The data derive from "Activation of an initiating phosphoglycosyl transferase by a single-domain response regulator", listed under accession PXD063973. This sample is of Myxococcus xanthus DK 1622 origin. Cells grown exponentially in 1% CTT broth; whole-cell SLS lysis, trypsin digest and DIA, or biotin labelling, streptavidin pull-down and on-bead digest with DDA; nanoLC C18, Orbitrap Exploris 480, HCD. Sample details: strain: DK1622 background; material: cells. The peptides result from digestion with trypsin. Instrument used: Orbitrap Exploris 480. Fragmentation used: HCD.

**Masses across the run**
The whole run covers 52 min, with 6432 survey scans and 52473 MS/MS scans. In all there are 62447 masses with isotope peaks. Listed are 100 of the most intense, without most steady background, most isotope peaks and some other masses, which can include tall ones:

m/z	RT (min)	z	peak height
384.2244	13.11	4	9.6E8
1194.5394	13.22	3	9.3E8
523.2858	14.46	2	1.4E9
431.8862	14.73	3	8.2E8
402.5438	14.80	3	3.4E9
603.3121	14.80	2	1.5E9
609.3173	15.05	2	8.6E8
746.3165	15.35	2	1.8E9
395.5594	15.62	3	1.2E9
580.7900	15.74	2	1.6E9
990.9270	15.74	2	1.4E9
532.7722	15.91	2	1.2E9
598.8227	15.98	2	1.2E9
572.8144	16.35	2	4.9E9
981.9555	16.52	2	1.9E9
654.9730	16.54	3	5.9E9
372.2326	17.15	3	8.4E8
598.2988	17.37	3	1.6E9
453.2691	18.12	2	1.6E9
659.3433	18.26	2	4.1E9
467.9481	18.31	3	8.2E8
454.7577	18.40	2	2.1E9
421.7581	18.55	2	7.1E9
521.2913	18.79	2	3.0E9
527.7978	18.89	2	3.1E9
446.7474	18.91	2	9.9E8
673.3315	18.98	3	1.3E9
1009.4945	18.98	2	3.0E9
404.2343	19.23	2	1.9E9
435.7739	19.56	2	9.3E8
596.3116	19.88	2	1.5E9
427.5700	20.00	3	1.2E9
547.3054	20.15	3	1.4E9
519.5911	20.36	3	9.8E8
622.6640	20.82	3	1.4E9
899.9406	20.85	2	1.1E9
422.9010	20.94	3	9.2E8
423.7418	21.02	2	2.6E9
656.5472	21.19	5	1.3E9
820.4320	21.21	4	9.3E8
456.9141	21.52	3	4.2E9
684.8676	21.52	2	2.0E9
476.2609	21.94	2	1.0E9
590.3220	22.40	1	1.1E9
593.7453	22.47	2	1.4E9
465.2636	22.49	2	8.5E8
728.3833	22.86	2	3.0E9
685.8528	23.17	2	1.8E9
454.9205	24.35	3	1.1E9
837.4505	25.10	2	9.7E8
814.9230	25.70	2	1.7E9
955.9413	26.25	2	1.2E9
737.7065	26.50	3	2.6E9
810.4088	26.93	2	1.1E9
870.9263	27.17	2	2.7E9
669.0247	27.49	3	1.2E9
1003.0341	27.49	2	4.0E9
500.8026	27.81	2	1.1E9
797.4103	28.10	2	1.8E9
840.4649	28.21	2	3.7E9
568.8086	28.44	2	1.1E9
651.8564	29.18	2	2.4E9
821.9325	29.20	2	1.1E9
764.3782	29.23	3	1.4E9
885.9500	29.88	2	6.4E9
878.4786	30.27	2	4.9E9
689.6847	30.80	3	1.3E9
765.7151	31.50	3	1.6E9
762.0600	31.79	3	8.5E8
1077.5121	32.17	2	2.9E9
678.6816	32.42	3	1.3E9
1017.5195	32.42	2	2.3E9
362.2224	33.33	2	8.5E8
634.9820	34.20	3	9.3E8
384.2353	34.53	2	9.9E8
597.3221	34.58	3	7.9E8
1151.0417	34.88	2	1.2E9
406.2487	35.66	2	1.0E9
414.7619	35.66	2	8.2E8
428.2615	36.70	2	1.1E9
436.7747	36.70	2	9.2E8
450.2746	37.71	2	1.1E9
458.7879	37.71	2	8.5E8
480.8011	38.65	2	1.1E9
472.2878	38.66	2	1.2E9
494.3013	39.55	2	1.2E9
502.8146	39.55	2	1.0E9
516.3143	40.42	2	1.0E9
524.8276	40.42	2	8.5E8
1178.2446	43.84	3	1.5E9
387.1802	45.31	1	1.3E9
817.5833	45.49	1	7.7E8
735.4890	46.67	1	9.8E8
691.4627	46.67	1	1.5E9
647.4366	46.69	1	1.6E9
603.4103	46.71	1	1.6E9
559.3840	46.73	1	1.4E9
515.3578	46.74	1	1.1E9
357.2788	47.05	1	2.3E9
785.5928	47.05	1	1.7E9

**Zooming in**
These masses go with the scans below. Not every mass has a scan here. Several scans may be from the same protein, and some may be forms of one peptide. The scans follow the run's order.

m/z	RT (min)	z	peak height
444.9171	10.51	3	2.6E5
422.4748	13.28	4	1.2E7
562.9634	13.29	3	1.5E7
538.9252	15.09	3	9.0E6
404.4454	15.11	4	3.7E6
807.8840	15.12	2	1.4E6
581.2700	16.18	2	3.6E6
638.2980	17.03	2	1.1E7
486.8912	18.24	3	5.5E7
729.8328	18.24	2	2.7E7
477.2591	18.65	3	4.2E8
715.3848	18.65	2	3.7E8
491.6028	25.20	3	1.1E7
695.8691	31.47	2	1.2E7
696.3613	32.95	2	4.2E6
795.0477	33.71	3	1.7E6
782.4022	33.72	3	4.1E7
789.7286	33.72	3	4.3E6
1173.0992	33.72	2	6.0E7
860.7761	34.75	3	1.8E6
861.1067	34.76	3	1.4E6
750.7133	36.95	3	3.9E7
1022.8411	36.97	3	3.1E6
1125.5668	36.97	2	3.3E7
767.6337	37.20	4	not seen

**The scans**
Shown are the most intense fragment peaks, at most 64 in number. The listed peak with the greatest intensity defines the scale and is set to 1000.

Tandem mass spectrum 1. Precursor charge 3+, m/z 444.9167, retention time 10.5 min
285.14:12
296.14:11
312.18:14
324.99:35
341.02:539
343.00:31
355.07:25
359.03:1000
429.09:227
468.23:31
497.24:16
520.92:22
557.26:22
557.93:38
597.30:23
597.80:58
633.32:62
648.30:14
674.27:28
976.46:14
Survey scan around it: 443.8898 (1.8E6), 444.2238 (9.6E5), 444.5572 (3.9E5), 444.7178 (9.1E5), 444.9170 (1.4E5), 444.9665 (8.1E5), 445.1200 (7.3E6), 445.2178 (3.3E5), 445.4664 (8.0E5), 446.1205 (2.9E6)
Rank 1: KRYPTVEAAAAR [30%]
Peaks accounted for: none

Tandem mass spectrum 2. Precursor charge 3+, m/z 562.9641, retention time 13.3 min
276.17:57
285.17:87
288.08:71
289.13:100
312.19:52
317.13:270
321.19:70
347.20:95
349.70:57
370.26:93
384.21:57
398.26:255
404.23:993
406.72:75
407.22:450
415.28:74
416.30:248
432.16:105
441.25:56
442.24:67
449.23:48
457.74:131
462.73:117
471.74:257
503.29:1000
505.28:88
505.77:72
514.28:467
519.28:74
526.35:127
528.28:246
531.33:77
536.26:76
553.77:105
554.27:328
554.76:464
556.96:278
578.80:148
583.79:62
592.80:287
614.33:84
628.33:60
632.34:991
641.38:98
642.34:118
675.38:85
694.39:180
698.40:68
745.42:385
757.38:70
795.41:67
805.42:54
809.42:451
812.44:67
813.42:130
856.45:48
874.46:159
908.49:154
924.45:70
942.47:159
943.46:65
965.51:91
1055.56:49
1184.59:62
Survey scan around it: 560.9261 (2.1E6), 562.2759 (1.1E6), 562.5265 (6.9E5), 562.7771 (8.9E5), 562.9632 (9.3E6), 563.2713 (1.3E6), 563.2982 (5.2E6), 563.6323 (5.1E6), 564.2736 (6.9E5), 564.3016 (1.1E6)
Rank 1: RQLKDGDELEVGATR [99%]
Peaks accounted for:
- y2, 276.17
- b2, 285.17
- internal DGD, 288.08
- b5-H2O 2+, 312.19
- b5 2+, 321.19
- y3, 347.20
- b6 2+, 349.70
- a3, 370.26
- b3, 398.26
- y4, 404.23
- b7 2+, 407.22
- b8-H2O 2+, 462.73
- b8 2+, 471.74
- y5, 503.29
- b9-H2O 2+, 519.28
- b4, 526.35
- b9 2+, 528.28
- parent-H2O 3+, 556.96
- b10-H2O 2+, 583.79
- b10 2+, 592.80
- y6-H2O, 614.33
- y6, 632.34
- b5, 641.38
- b11 2+, 642.34
- b6, 698.40
- y7, 745.42
- y14-NH3 2+, 757.38
- b7-H2O, 795.41
- b7, 813.42
- y8-H2O, 856.45
- y8, 874.46
- b8-H2O, 924.45
- b8, 942.47
- b10, 1184.59

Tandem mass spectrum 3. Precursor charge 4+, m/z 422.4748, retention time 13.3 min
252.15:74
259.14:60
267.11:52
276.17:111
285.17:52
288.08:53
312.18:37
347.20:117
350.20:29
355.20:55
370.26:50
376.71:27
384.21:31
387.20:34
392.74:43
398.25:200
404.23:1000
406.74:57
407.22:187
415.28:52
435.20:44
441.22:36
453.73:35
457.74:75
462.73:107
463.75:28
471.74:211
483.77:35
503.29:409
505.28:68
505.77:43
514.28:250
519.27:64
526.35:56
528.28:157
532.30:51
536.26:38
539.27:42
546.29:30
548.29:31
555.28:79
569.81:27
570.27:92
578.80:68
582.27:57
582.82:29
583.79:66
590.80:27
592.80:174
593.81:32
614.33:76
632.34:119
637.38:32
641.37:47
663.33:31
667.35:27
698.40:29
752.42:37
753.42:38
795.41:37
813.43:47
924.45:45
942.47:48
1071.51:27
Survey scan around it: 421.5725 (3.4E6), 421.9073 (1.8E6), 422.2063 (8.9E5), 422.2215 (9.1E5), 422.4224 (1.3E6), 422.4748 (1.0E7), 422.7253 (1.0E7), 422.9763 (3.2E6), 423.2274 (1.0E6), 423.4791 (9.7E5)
Same neutral mass as scan 2, in a different charge state and at about the same time. The peaks in common include scan 2's b8 2+, b9 2+, b10 2+, y2, y3, y4, y5 and y6.
Rank 1: RQLKDGDELEVGATR [99%]
Peaks accounted for:
- y5 2+, 252.15
- y2-NH3, 259.14
- y2, 276.17
- b2, 285.17
- internal DGD, 288.08
- y3, 347.20
- a3, 370.26
- y4-NH3, 387.20
- b3, 398.25
- y4, 404.23
- b7 2+, 407.22
- b8-H2O 2+, 462.73
- b8 2+, 471.74
- y5, 503.29
- b9-H2O 2+, 519.27
- b4, 526.35
- b9 2+, 528.28
- b10-H2O 2+, 583.79
- b10 2+, 592.80
- y6-H2O, 614.33
- y6, 632.34
- b5, 641.37
- b6, 698.40
- b7-H2O, 795.41
- b7, 813.43
- b8-H2O, 924.45
- b8, 942.47
Probable second peptide in the scan: HEPAFIEEHR [z=3] - b2 267.11, y2 312.18, b4 435.20, y3 441.22, y4 570.27, b5 582.27

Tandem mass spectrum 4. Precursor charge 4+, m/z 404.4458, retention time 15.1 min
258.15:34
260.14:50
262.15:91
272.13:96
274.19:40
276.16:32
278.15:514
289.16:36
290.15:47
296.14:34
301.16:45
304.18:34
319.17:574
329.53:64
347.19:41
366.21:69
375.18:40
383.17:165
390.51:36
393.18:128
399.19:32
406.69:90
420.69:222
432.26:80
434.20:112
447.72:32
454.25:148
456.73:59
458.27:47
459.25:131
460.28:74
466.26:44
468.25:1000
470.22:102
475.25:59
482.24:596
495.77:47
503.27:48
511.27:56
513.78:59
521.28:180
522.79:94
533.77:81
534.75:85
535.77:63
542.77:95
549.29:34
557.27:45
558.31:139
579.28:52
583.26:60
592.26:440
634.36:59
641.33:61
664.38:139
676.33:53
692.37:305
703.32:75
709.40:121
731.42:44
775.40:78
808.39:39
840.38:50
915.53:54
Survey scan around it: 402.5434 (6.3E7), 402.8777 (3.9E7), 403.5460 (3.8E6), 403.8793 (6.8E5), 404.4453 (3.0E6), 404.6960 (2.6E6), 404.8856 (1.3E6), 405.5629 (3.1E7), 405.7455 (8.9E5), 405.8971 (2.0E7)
Rank 1: RDWSGTHVEDLGSR [99%]
Peaks accounted for:
- internal LGS, 258.15
- y2, 262.15
- b2, 272.13
- internal GTH, 296.14
- y3-H2O, 301.16
- y3, 319.17
- internal SGTH, 383.17
- b7 2+, 420.69
- y4, 432.26
- y8-H2O 2+, 447.72
- y8 2+, 456.73
- b8 2+, 470.22
- b9 2+, 534.75
- y10 2+, 535.77
- y11 2+, 579.28
- b10-H2O 2+, 583.26
- b10 2+, 592.26
- y6, 676.33
- b6, 703.32
- y7, 775.40
- b7, 840.38

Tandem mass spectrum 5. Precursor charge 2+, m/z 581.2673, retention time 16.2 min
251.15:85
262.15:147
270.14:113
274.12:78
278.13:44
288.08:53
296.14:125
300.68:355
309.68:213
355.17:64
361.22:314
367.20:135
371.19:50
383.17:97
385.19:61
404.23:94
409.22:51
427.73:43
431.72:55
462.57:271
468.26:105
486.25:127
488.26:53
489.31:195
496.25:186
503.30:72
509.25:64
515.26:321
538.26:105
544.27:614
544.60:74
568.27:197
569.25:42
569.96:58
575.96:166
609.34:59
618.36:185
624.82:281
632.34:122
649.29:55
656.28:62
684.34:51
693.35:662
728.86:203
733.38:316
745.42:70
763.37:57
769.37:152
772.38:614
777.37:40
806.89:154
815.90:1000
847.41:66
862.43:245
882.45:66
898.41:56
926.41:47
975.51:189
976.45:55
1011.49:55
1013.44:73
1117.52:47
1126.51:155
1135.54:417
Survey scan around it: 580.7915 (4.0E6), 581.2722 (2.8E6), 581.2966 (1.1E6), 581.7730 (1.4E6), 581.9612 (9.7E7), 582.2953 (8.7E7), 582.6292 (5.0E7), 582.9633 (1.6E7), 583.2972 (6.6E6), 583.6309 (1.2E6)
Against scan 3, the neutral mass is about 525.35 Da lighter. The peaks in common include scan 3's y4, y5 and y6. Shifted by that mass: scan 3's b7 to 288.08 (b3 here).
Rank 1: DGDELEVGATR [90%]
Peaks accounted for:
- b3, 288.08
- y4, 404.23
- y9-H2O 2+, 486.25
- y5, 503.30
- y6, 632.34
- y7, 745.42
Probable second peptide in the scan: LSSAHLC[+57.0215]LEDEKVSR [z=3] - y2 262.15, y3 361.22, y4 489.31, b5 496.25, b6 609.34, y5 618.36, y6 733.38, b7 769.37, y7 862.43, b8 882.45, y8 975.51, b9 1011.49, b10 1126.51, y9 1135.54

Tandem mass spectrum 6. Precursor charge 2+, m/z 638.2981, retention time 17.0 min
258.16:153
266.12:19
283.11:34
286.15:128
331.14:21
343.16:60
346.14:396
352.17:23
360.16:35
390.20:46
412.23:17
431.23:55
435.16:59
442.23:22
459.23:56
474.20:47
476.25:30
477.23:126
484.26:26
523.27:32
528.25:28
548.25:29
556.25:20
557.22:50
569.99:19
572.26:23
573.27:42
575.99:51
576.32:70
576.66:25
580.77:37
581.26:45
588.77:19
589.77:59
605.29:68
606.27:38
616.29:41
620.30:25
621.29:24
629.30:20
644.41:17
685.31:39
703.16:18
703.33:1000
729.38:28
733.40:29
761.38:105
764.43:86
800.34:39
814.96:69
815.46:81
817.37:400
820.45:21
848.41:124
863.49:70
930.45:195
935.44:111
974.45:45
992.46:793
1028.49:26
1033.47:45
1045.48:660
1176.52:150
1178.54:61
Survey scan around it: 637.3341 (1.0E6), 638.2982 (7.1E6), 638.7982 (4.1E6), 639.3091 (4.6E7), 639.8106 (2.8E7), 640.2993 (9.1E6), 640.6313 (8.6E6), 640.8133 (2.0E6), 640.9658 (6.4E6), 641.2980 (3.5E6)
Rank 1: VMDLNPESGGEK [99%]
Peaks accounted for:
- y7-H2O 2+, 343.16
- b3, 346.14
- y7 2+, 352.17
- internal MDL, 360.16
- y4, 390.20
- a4, 431.23
- b4, 459.23
- internal MDLN, 474.20
- y5, 477.23
- b5-NH3, 556.25
- internal PESGGE, 557.22
- b5, 573.27
- y11 2+, 588.77
- y6, 606.27
- y7, 703.33
- y8-NH3, 800.34
- y8, 817.37
- y9, 930.45
- y10, 1045.48
- y11, 1176.52

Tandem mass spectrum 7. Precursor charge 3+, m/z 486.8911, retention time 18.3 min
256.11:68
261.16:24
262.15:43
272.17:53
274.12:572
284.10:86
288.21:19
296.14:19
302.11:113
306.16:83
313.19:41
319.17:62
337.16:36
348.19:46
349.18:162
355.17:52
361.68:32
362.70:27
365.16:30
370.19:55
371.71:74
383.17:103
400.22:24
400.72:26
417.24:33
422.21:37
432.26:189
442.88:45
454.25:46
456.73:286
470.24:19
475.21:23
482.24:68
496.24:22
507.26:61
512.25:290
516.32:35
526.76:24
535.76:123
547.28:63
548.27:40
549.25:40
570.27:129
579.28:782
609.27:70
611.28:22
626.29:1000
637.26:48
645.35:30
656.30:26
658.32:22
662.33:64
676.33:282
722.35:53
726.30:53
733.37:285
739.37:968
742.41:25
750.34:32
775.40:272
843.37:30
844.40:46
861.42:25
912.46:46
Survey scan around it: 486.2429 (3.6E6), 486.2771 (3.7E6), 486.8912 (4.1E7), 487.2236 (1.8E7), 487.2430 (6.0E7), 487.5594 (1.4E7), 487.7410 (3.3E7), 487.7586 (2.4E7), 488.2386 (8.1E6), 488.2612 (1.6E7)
Compared with scan 4, the neutral mass is about 156.10 Da lighter. Recurring here: scan 4's y2, y3, y4, y6, y7, y8 2+, y10 2+ and y11 2+.
Rank 1: DWSGTHVEDLGSR [99%]
Peaks accounted for:
- y2, 262.15
- a2, 274.12
- b2-H2O, 284.10
- internal GTH, 296.14
- b2, 302.11
- y3, 319.17
- b7-H2O 2+, 383.17
- y4, 432.26
- y8 2+, 456.73
- y9 2+, 507.26
- y10-H2O 2+, 526.76
- y10 2+, 535.76
- y5, 547.28
- y11-H2O 2+, 570.27
- y11 2+, 579.28
- y6, 676.33
- y7, 775.40
- y8, 912.46
Probable second peptide in the scan: LQALQDMR [z=2] - y2 306.16, b3 313.19, y4 549.25, y5 662.33, y6 733.37, y7 861.42

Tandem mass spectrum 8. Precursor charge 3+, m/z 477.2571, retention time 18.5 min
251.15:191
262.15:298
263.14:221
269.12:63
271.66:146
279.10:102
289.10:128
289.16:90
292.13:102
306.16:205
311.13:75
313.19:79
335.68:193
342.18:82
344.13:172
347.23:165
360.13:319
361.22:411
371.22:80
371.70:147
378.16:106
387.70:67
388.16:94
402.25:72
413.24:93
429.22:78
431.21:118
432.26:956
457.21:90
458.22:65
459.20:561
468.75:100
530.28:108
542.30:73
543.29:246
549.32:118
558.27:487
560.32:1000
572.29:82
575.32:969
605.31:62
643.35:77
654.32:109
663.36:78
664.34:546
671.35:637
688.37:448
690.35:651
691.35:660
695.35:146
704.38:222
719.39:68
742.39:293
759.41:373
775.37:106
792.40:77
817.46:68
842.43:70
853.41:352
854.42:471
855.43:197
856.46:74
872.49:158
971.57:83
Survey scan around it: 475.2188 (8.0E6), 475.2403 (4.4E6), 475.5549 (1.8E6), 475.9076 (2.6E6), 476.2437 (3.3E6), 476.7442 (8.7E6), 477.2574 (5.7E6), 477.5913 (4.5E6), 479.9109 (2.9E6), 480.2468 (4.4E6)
Rank 1: AC[+57.0215]QVVLAQQAVSR [99%]
Peaks accounted for:
- y2, 262.15
- y5-H2O 2+, 271.66
- internal C[+57.0215]Q, 289.10
- internal LAQ, 313.19
- y6-H2O 2+, 335.68
- b3, 360.13
- y3, 361.22
- y7-NH3 2+, 371.70
- internal C[+57.0215]QV, 388.16
- y4, 432.26
- b4, 459.20
- a5, 530.28
- y5-H2O, 542.30
- y5-NH3, 543.29
- b5, 558.27
- y5, 560.32
- b6-NH3, 654.32
- b6, 671.35
- y6, 688.37
- b7, 742.39
- y7, 759.41
- y8, 872.49
- y9, 971.57
Probable second peptide in the scan: YQNFIGGR [z=2] - y3 289.16, b2 292.13, y4 402.25, y5 549.32, y6 663.36

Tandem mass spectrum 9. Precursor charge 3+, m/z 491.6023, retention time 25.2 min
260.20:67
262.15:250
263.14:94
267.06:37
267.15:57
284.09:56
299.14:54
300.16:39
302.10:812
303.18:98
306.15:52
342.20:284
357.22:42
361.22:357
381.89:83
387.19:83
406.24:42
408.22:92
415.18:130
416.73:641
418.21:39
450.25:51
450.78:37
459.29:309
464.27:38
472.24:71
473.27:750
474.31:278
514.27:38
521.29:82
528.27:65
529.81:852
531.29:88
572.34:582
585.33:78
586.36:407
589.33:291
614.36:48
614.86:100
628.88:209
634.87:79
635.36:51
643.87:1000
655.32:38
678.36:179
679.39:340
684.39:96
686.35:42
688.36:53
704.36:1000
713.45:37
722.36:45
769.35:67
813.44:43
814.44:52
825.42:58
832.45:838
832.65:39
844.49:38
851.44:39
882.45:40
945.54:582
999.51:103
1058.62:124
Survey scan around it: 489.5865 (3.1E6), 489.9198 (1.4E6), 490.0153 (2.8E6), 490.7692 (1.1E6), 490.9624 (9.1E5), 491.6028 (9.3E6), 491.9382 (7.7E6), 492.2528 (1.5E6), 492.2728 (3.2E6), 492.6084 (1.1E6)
Rank 1: DADIILKDDLVSR [99%]
Peaks accounted for:
- y2, 262.15
- b3-H2O, 284.09
- internal ADI, 300.16
- b3, 302.10
- internal DII, 342.20
- internal LKD, 357.22
- y3, 361.22
- y7-NH3 2+, 408.22
- b4, 415.18
- y7 2+, 416.73
- y8-H2O 2+, 464.27
- internal LKDD, 472.24
- y8 2+, 473.27
- y4, 474.31
- b5, 528.27
- y9 2+, 529.81
- y10 2+, 586.36
- y5, 589.33
- y11-H2O 2+, 634.87
- y11-NH3 2+, 635.36
- y11 2+, 643.87
- y12 2+, 679.39
- y6-H2O, 686.35
- y6, 704.36
- y7-H2O, 814.44
- y7, 832.45
- y8, 945.54
- b9, 999.51
- y9, 1058.62

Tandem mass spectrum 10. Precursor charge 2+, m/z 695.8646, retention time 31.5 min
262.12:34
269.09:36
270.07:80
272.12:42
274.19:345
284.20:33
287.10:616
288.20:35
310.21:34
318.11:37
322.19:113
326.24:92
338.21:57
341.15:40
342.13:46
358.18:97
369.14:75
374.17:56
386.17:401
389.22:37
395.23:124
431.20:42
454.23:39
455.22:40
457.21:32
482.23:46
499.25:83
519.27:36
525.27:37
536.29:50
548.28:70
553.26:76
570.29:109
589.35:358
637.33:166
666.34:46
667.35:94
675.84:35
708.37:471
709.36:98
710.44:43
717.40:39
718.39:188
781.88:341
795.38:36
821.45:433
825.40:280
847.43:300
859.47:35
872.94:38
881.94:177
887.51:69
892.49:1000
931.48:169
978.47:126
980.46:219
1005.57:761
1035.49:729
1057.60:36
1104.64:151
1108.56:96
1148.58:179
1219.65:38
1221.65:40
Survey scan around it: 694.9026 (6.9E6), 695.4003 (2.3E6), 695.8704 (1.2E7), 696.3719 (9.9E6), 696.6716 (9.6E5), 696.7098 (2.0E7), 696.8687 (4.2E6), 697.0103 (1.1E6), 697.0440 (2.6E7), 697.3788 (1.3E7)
Rank 1: NGDVIAIATFDVR [90%]
Peaks accounted for:
- b3-H2O, 269.09
- b3-NH3, 270.07
- internal GDV, 272.12
- y2, 274.19
- internal VIA, 284.20
- b3, 287.10
- b4-NH3, 369.14
- b4, 386.17
- y3, 389.22
- b5, 499.25
- y4, 536.29
- b6-NH3, 553.26
- b6, 570.29
- y5, 637.33
- b7-NH3, 666.34
- y6, 708.37
- y7, 821.45
- y8, 892.49
- y9, 1005.57
- y10, 1104.64
Probable second peptide in the scan: LLVLSPDELKGQEFAC[+57.0215]IR [z=3] - y2 288.20, b3 326.24, y4 519.27, y6 795.38, y8 980.46, y9 1108.56, y10 1221.65

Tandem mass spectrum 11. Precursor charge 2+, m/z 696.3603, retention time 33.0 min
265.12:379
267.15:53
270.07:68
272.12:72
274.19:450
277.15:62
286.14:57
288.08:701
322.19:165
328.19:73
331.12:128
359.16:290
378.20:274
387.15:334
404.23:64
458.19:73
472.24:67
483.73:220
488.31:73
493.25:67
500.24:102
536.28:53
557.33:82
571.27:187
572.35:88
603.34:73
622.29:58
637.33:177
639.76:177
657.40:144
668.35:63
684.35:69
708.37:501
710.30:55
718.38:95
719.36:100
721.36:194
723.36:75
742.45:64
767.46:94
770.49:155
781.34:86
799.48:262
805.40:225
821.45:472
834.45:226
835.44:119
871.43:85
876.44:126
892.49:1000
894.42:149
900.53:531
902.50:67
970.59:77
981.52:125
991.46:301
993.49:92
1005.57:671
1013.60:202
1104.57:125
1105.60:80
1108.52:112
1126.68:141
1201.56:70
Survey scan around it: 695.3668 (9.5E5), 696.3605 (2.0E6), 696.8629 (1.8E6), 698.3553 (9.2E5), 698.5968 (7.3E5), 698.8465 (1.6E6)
Against scan 10, this peptide measures about 0.99 Da heavier. Shared peaks include scan 10's y2, y4, y5, y6, y7, y8 and y9. Moved by the same mass: scan 10's b3 to 288.08, b4 to 387.15, b5 to 500.24, b6 to 571.27.
Rank 1: N[+0.9840]GDVIAIATFDVR [95%]
Peaks accounted for:
- b3-H2O, 270.07
- internal GDV, 272.12
- y2, 274.19
- b3, 288.08
- internal DVI, 328.19
- a4, 359.16
- b4, 387.15
- a5, 472.24
- b5, 500.24
- y4, 536.28
- b6, 571.27
- y5, 637.33
- b7, 684.35
- y6, 708.37
- y7, 821.45
- y8, 892.49
- y9, 1005.57

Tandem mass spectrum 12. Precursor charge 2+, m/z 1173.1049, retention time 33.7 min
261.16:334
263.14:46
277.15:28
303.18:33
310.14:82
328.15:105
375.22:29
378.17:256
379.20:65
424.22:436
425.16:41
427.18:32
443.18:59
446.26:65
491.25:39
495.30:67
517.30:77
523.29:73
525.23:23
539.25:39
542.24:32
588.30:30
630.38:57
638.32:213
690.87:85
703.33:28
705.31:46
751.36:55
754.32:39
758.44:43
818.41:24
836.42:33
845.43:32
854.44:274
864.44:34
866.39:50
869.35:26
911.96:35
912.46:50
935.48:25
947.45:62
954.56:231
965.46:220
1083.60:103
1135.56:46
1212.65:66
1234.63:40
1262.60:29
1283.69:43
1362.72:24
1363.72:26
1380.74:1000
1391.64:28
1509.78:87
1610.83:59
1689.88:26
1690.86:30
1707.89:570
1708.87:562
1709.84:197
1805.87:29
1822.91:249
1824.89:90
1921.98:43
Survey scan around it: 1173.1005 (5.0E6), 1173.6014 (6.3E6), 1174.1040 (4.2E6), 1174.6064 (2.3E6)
Rank 1: FLYVDPTEPAEEPVQLAAEVK [99%]
Peaks accounted for:
- b2, 261.16
- internal YV, 263.14
- internal LY, 277.15
- internal PTE-H2O, 310.14
- internal PTE, 328.15
- y3, 375.22
- internal YVD, 378.17
- b3, 424.22
- internal EPAE, 427.18
- internal DPTE, 443.18
- y4, 446.26
- internal LYVD, 491.25
- a4, 495.30
- y5, 517.30
- b4, 523.29
- y6, 630.38
- b5, 638.32
- y13 2+, 690.87
- y7, 758.44
- b7-H2O, 818.41
- b7, 836.42
- y16-H2O 2+, 845.43
- y16 2+, 854.44
- y17 2+, 911.96
- y17 2+ M+1, 912.46
- b8-H2O, 947.45
- y9, 954.56
- b8, 965.46
- y10, 1083.60
- y11, 1212.65
- b11, 1262.60
- y12, 1283.69
- y13-H2O, 1362.72
- y13-NH3, 1363.72
- y13, 1380.74
- b12, 1391.64
- y14, 1509.78
- y15, 1610.83
- y16-H2O, 1689.88
- y16-NH3, 1690.86
- y16, 1707.89
- y17-NH3, 1805.87
- y17, 1822.91
- y18, 1921.98

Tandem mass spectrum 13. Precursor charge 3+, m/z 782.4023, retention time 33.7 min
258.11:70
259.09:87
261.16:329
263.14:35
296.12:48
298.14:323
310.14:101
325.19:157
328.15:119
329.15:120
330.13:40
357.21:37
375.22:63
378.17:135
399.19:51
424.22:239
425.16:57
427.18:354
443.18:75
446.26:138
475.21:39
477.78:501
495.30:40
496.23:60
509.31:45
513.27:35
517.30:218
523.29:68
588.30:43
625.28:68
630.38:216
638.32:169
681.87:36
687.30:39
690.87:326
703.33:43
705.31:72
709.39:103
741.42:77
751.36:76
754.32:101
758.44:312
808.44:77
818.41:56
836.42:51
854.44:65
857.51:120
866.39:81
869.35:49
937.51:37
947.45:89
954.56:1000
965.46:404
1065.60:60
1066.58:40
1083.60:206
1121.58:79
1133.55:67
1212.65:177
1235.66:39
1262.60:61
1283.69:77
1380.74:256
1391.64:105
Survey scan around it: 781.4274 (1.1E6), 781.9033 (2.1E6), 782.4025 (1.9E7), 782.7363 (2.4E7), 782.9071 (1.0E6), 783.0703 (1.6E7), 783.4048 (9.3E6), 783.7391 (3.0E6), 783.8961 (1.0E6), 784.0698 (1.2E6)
Same neutral mass as scan 12, in a different charge state and at about the same time. The peaks in common include that scan's y7, y9, y10, y11, y12, y13, y13 2+ and y16 2+.
Rank 1: FLYVDPTEPAEEPVQLAAEVK [99%]
Peaks accounted for:
- internal EE, 259.09
- b2, 261.16
- internal YV, 263.14
- internal EPA, 298.14
- internal PTE-H2O, 310.14
- internal PVQ, 325.19
- internal PTE, 328.15
- internal AEE, 330.13
- y3-H2O, 357.21
- y3, 375.22
- internal YVD, 378.17
- internal TEPA, 399.19
- b3, 424.22
- internal EPAE, 427.18
- internal DPTE, 443.18
- y4, 446.26
- y9 2+, 477.78
- internal PVQLA, 509.31
- y5, 517.30
- b4, 523.29
- internal PTEPAE, 625.28
- y6, 630.38
- b5, 638.32
- y13-H2O 2+, 681.87
- y13 2+, 690.87
- y7, 758.44
- b7-H2O, 818.41
- b7, 836.42
- y16 2+, 854.44
- y8, 857.51
- b8-H2O, 947.45
- y9, 954.56
- b8, 965.46
- y10-H2O, 1065.60
- y10-NH3, 1066.58
- y10, 1083.60
- b10, 1133.55
- y11, 1212.65
- b11, 1262.60
- y12, 1283.69
- y13, 1380.74
- b12, 1391.64
Probable second peptide in the scan: DAAAIAEIDGVVSFGK [z=2] - b3 258.11, b4 329.15, b6 513.27, y11 1121.58

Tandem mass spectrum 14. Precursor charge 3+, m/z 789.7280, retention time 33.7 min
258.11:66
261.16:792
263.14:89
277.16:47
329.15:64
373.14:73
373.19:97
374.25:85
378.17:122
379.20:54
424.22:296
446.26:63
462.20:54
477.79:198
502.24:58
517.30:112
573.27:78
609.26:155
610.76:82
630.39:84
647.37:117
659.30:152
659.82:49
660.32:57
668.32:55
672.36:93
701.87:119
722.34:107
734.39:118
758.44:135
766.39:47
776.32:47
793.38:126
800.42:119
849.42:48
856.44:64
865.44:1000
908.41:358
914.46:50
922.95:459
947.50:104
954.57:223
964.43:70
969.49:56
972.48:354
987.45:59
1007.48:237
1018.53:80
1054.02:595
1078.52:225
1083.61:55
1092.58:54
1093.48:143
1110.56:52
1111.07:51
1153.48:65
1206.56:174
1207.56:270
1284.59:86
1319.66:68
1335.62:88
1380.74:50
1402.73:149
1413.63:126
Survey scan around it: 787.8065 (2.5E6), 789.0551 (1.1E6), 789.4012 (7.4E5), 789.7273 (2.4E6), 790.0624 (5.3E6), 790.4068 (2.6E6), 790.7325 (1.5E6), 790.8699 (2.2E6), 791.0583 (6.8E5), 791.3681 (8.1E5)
Compared with scan 12, this peptide measures about 21.97 Da heavier. Recurring here: that scan's b3, y4, y5, y6, y7, y9, y10 and y13. Moved by the same mass, divided by the ion's charge: that scan's b11 to 1284.59, b12 to 1413.63, y16 2+ to 865.44, y17 2+ to 922.95.
Rank 1: FLYVDPTEPAEEPVQLAAEVK + a sodium ion in place of a proton (+21.982 Da) (site open) [90%]
Peaks accounted for:
- b2, 261.16
- internal LY, 277.16
- internal YVD, 378.17
- b3, 424.22
- y4, 446.26
- y9 2+, 477.79
- y5, 517.30
- y6, 630.39
- y7, 758.44
- y14 2+, 766.39
- y16-H2O 2+, 856.44
- y16 2+, 865.44
- y17 2+, 922.95
- y9, 954.57
- y18 2+, 972.48
- b8, 987.45
- y19 2+, 1054.02
- y10, 1083.61
- y20 2+, 1110.56
- b11, 1284.59
- y13, 1380.74
- b12, 1413.63

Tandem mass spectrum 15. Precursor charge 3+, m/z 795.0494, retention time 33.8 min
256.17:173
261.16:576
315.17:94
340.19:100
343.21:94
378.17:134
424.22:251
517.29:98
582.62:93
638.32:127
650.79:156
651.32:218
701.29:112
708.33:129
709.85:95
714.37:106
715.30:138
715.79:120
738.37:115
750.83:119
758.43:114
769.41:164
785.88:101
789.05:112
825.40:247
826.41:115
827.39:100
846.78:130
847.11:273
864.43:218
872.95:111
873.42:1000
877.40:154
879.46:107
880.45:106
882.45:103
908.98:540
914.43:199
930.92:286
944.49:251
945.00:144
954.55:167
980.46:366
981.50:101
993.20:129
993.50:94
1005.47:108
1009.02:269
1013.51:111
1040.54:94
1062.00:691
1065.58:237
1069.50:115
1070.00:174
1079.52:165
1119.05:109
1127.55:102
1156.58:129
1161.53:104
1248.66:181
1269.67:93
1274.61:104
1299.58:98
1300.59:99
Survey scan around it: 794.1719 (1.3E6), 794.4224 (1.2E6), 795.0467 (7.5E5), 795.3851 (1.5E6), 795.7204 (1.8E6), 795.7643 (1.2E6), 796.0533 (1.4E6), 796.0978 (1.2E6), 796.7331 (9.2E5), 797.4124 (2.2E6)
Rank 1: FLYVDPTEPAEEPVQLAAEVK, carrying a calcium ion in place of two protons (+37.947 Da) at an undetermined site [40%]
Peaks accounted for:
- internal LAA, 256.17
- b2, 261.16
- internal YVD, 378.17
- b3, 424.22
- y5, 517.29
- b5, 638.32
- y19 3+, 708.33
- y13 2+, 709.85
- y7, 758.43
- parent-H2O 3+, 789.05
- y16-H2O 2+, 864.43
- y16 2+, 873.42
- y17 2+, 930.92
- y9, 954.55
- y18 2+, 980.46
- y19 2+, 1062.00
- y10-H2O, 1065.58

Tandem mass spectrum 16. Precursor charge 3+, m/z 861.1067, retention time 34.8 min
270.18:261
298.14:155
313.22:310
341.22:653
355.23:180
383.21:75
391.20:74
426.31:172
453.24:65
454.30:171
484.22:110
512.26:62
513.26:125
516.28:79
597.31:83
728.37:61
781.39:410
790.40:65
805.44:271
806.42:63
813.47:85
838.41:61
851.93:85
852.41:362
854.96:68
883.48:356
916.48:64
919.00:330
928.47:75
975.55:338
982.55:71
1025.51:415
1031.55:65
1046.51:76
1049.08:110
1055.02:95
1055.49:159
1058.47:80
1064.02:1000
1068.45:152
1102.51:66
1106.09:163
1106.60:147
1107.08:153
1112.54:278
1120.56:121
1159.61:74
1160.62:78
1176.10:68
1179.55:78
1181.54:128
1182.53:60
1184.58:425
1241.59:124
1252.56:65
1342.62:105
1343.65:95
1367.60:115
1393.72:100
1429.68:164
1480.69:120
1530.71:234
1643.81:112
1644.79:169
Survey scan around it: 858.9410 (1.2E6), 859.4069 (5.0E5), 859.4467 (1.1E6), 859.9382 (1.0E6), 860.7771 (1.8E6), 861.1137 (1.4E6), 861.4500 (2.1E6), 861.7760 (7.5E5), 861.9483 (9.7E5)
Rank 1: IVGAIPEAWLTSTESPFPTAEAHR picked at isotope +1 [99%]
Peaks accounted for:
- b3, 270.18
- internal PEA, 298.14
- a4, 313.22
- b4, 341.22
- y3, 383.21
- y7 2+, 391.20
- b5, 454.30
- internal PEAW, 484.22
- y4, 512.26
- y9 2+, 513.26
- y7, 781.39
- y8, 928.47
- y9, 1025.51
- y19-H2O 2+, 1055.02
- y19-NH3 2+, 1055.49
- y19 2+, 1064.02
- y10, 1112.54
- y20 2+, 1120.56
- y22 2+, 1184.58
- y11, 1241.59
- y12, 1342.62
- y13, 1429.68
- y14, 1530.71
- y15, 1643.81

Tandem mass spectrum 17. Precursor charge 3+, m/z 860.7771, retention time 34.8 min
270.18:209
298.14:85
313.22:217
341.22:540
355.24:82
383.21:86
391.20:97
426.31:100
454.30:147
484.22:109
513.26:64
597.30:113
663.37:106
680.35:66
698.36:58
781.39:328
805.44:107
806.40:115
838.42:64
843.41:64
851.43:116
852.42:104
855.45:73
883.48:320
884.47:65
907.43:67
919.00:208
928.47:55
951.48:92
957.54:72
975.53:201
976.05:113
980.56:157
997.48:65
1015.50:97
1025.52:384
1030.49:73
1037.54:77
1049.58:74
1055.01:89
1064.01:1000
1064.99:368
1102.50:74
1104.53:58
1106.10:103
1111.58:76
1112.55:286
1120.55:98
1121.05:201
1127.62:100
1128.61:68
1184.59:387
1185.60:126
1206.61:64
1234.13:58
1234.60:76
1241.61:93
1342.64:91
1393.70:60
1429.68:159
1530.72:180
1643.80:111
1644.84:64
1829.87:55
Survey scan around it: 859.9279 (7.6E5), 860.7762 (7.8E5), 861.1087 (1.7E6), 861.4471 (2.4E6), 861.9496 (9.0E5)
Rank 1: IVGAIPEAWLTSTESPFPTAEAHR [99%]
Peaks accounted for:
- b3, 270.18
- internal PEA, 298.14
- a4, 313.22
- b4, 341.22
- y3, 383.21
- y7 2+, 391.20
- a5, 426.31
- b5, 454.30
- internal PEAW, 484.22
- y9 2+, 513.26
- internal PEAWL, 597.30
- y7, 781.39
- y8, 928.47
- y18 2+, 1015.50
- y9, 1025.52
- y19-H2O 2+, 1055.01
- y19 2+, 1064.01
- y10, 1112.55
- y20 2+, 1120.55
- y20 2+ M+1, 1121.05
- y22 2+, 1184.59
- y23 2+, 1234.13
- y11, 1241.61
- y12, 1342.64
- y13, 1429.68
- y14, 1530.72
- y15, 1643.80
- y16, 1829.87

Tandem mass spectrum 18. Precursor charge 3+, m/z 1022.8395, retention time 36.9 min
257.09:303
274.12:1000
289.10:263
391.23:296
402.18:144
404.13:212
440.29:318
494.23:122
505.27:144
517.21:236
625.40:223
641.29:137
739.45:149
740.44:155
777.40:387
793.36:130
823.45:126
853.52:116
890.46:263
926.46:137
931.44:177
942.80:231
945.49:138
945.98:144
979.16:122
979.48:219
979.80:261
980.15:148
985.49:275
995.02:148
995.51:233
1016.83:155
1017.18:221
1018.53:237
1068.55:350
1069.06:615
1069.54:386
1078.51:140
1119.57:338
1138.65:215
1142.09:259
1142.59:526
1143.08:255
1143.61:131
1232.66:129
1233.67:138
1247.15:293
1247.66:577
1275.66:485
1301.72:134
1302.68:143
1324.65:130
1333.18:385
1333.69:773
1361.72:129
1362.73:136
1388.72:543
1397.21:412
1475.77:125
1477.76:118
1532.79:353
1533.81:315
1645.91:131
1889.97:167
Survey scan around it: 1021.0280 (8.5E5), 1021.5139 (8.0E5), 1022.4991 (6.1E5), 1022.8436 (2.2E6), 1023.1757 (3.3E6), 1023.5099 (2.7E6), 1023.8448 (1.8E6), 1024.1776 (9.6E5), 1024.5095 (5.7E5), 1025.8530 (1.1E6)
Rank 1: IC[+57.0215]QDGPLFFVEDLGSSYGTQINGKPVPK [90%]
Peaks accounted for:
- b2, 274.12
- internal C[+57.0215]Q, 289.10
- b3, 402.18
- internal C[+57.0215]QD, 404.13
- y4, 440.29
- b4, 517.21
- y6, 625.40
- y7, 739.45
- y16 2+, 823.45
- b8, 931.44
- y18 2+, 945.49
- y19 2+, 995.02
- parent-H2O 3+, 1016.83
- parent-NH3 3+, 1017.18
- y20 2+, 1068.55
- y20 2+ M+1, 1069.06
- b9, 1078.51
- y11, 1138.65
- y21 2+, 1142.09
- y21 2+ M+1, 1142.59
- y23 2+, 1247.15
- y23 2+ M+1, 1247.66
- y24 2+, 1275.66
- y12, 1301.72
- y25-NH3 2+, 1324.65
- y25 2+, 1333.18
- y25 2+ M+1, 1333.69
- y26-NH3 2+, 1388.72
- y26 2+, 1397.21
- y14, 1475.77
- y15, 1532.79
- y16, 1645.91
- y18, 1889.97

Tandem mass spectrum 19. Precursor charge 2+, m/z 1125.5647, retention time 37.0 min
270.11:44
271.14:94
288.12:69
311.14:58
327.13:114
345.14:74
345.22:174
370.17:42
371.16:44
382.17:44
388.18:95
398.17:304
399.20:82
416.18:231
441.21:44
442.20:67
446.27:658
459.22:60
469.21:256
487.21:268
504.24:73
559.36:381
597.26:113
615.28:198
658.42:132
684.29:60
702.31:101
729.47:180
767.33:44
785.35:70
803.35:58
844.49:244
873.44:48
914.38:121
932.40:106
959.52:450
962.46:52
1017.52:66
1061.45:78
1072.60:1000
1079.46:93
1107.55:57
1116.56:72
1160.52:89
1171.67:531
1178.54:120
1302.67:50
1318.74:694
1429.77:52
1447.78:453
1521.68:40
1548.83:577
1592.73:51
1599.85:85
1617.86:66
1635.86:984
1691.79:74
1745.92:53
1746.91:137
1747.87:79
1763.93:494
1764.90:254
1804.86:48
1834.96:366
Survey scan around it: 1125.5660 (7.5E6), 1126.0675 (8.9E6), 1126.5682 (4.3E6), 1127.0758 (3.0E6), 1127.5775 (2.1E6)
Rank 1: SEAGAAQSTEFVLDDAVITLGR [99%]
Peaks accounted for:
- b3-H2O, 270.11
- internal AAQ, 271.14
- b3, 288.12
- b4-H2O, 327.13
- b4, 345.14
- y3, 345.22
- a5, 388.18
- b5-H2O, 398.17
- b5, 416.18
- y4, 446.27
- a6, 459.22
- b6-H2O, 469.21
- b6, 487.21
- y5, 559.36
- b7-H2O, 597.26
- b7, 615.28
- y6, 658.42
- b8-H2O, 684.29
- b8, 702.31
- y7, 729.47
- b9-H2O, 785.35
- b9, 803.35
- y8, 844.49
- b10-H2O, 914.38
- b10, 932.40
- y9, 959.52
- y20 2+, 1017.52
- b11-H2O, 1061.45
- y10, 1072.60
- b11, 1079.46
- parent-H2O 2+, 1116.56
- b12-H2O, 1160.52
- y11, 1171.67
- b12, 1178.54
- y12, 1318.74
- y13-H2O, 1429.77
- y13, 1447.78
- b15, 1521.68
- y14, 1548.83
- y15-H2O, 1617.86
- y15, 1635.86
- b17, 1691.79
- y16-H2O, 1745.92
- y16, 1763.93
- b18, 1804.86
- y17, 1834.96

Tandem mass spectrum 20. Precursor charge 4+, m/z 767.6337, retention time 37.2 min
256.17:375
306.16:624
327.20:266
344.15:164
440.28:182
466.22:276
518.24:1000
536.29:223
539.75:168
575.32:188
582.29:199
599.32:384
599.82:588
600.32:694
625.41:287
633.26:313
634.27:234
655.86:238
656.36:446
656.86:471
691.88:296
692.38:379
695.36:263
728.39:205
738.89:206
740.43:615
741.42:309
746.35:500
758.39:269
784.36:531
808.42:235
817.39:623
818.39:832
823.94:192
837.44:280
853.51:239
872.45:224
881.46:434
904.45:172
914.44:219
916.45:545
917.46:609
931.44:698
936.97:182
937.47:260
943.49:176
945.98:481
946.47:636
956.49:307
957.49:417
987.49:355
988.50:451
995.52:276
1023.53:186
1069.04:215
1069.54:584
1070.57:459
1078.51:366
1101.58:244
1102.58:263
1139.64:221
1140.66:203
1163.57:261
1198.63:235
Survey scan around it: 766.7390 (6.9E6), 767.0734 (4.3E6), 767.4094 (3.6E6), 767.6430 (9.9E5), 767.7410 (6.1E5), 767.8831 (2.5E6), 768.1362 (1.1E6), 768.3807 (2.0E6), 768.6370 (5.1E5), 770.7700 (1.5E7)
Compared with scan 18, this peptide measures about 1.01 Da heavier. Shared peaks include scan 18's b8, b9, y4 and y6. Moved by the same mass, divided by the ion's charge: that scan's y11 to 1139.64, y16 2+ to 823.94, y18 2+ to 945.98, y19 2+ to 995.52, y20 2+ to 1069.04.
Rank 1: IC[+57.0215]QDGPLFFVEDLGSSYGTQIN[+0.9840]GKPVPK [90%]
Peaks accounted for:
- internal VED, 344.15
- y4, 440.28
- y6, 625.41
- y14 2+, 738.89
- y7, 740.43
- y15-H2O 2+, 758.39
- b7, 784.36
- y16 2+, 823.94
- y8, 853.51
- y17-H2O 2+, 872.45
- y17 2+, 881.46
- b8, 931.44
- y18-H2O 2+, 936.97
- y18-NH3 2+, 937.47
- y18 2+, 945.98
- y18 2+ M+1, 946.47
- y19 2+, 995.52
- y20 2+, 1069.04
- b9, 1078.51
- y11, 1139.64

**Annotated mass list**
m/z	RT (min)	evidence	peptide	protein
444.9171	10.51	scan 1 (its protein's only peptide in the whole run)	KRYPTVEAAAAR (only a guess)	Hydrolase, alpha/beta fold family (Q1CZR4), if the peptide is right (rests on one peptide)
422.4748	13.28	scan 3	RQLKDGDELEVGATR	FHA domain protein (Q1D9I9)
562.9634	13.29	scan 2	RQLKDGDELEVGATR	FHA domain protein (Q1D9I9)
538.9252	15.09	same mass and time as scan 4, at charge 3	RDWSGTHVEDLGSR	FHA domain protein (Q1D9I9)
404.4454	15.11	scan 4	RDWSGTHVEDLGSR	FHA domain protein (Q1D9I9)
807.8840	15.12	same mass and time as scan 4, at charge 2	RDWSGTHVEDLGSR	FHA domain protein (Q1D9I9)
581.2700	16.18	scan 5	DGDELEVGATR	FHA domain protein (Q1D9I9)
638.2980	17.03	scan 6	VMDLNPESGGEK	FHA domain protein (Q1D9I9)
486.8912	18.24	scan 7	DWSGTHVEDLGSR	FHA domain protein (Q1D9I9)
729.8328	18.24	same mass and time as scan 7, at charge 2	DWSGTHVEDLGSR	FHA domain protein (Q1D9I9)
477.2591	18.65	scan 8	AC[+57.0215]QVVLAQQAVSR	FHA domain protein (Q1D9I9)
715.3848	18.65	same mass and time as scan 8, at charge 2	AC[+57.0215]QVVLAQQAVSR	FHA domain protein (Q1D9I9)
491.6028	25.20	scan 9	DADIILKDDLVSR	FHA domain protein (Q1D9I9)
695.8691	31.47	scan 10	NGDVIAIATFDVR	FHA domain protein (Q1D9I9)
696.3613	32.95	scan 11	N[+0.9840]GDVIAIATFDVR	FHA domain protein (Q1D9I9)
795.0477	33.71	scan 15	FLYVDPTEPAEEPVQLAAEVK, carrying a calcium ion in place of two protons (+37.947 Da) at an undetermined site (only a guess)	FHA domain protein (Q1D9I9), if the peptide is right
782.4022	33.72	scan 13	FLYVDPTEPAEEPVQLAAEVK	FHA domain protein (Q1D9I9)
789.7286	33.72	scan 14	FLYVDPTEPAEEPVQLAAEVK, carrying a sodium ion in place of a proton (+21.982 Da) at an undetermined site	FHA domain protein (Q1D9I9)
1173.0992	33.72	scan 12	FLYVDPTEPAEEPVQLAAEVK	FHA domain protein (Q1D9I9)
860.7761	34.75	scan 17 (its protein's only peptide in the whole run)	IVGAIPEAWLTSTESPFPTAEAHR	HipA-like kinase domain-containing protein (Q1DEK3) (rests on one peptide)
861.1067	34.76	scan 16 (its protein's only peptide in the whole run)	IVGAIPEAWLTSTESPFPTAEAHR picked at isotope +1	HipA-like kinase domain-containing protein (Q1DEK3) (rests on one peptide)
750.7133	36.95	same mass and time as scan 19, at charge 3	SEAGAAQSTEFVLDDAVITLGR	FHA domain protein (Q1D9I9)
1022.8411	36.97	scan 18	IC[+57.0215]QDGPLFFVEDLGSSYGTQINGKPVPK	FHA domain protein (Q1D9I9)
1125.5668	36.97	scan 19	SEAGAAQSTEFVLDDAVITLGR	FHA domain protein (Q1D9I9)
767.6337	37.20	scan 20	IC[+57.0215]QDGPLFFVEDLGSSYGTQIN[+0.9840]GKPVPK	FHA domain protein (Q1D9I9)

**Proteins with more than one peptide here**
- Scans 2, 3, 4, 5, 6, 7, 8, 9, 10, 11, 12, 13, 14, 18, 19 and 20: 11 peptides of FHA domain protein (MXAN_2464, Q1D9I9). These scans cover residues 11-32, 35-47, 52-79, 87-99, 103-114, 167-179, 186-199 and 212-247 of its 356 residues. Scan 15 may belong here too.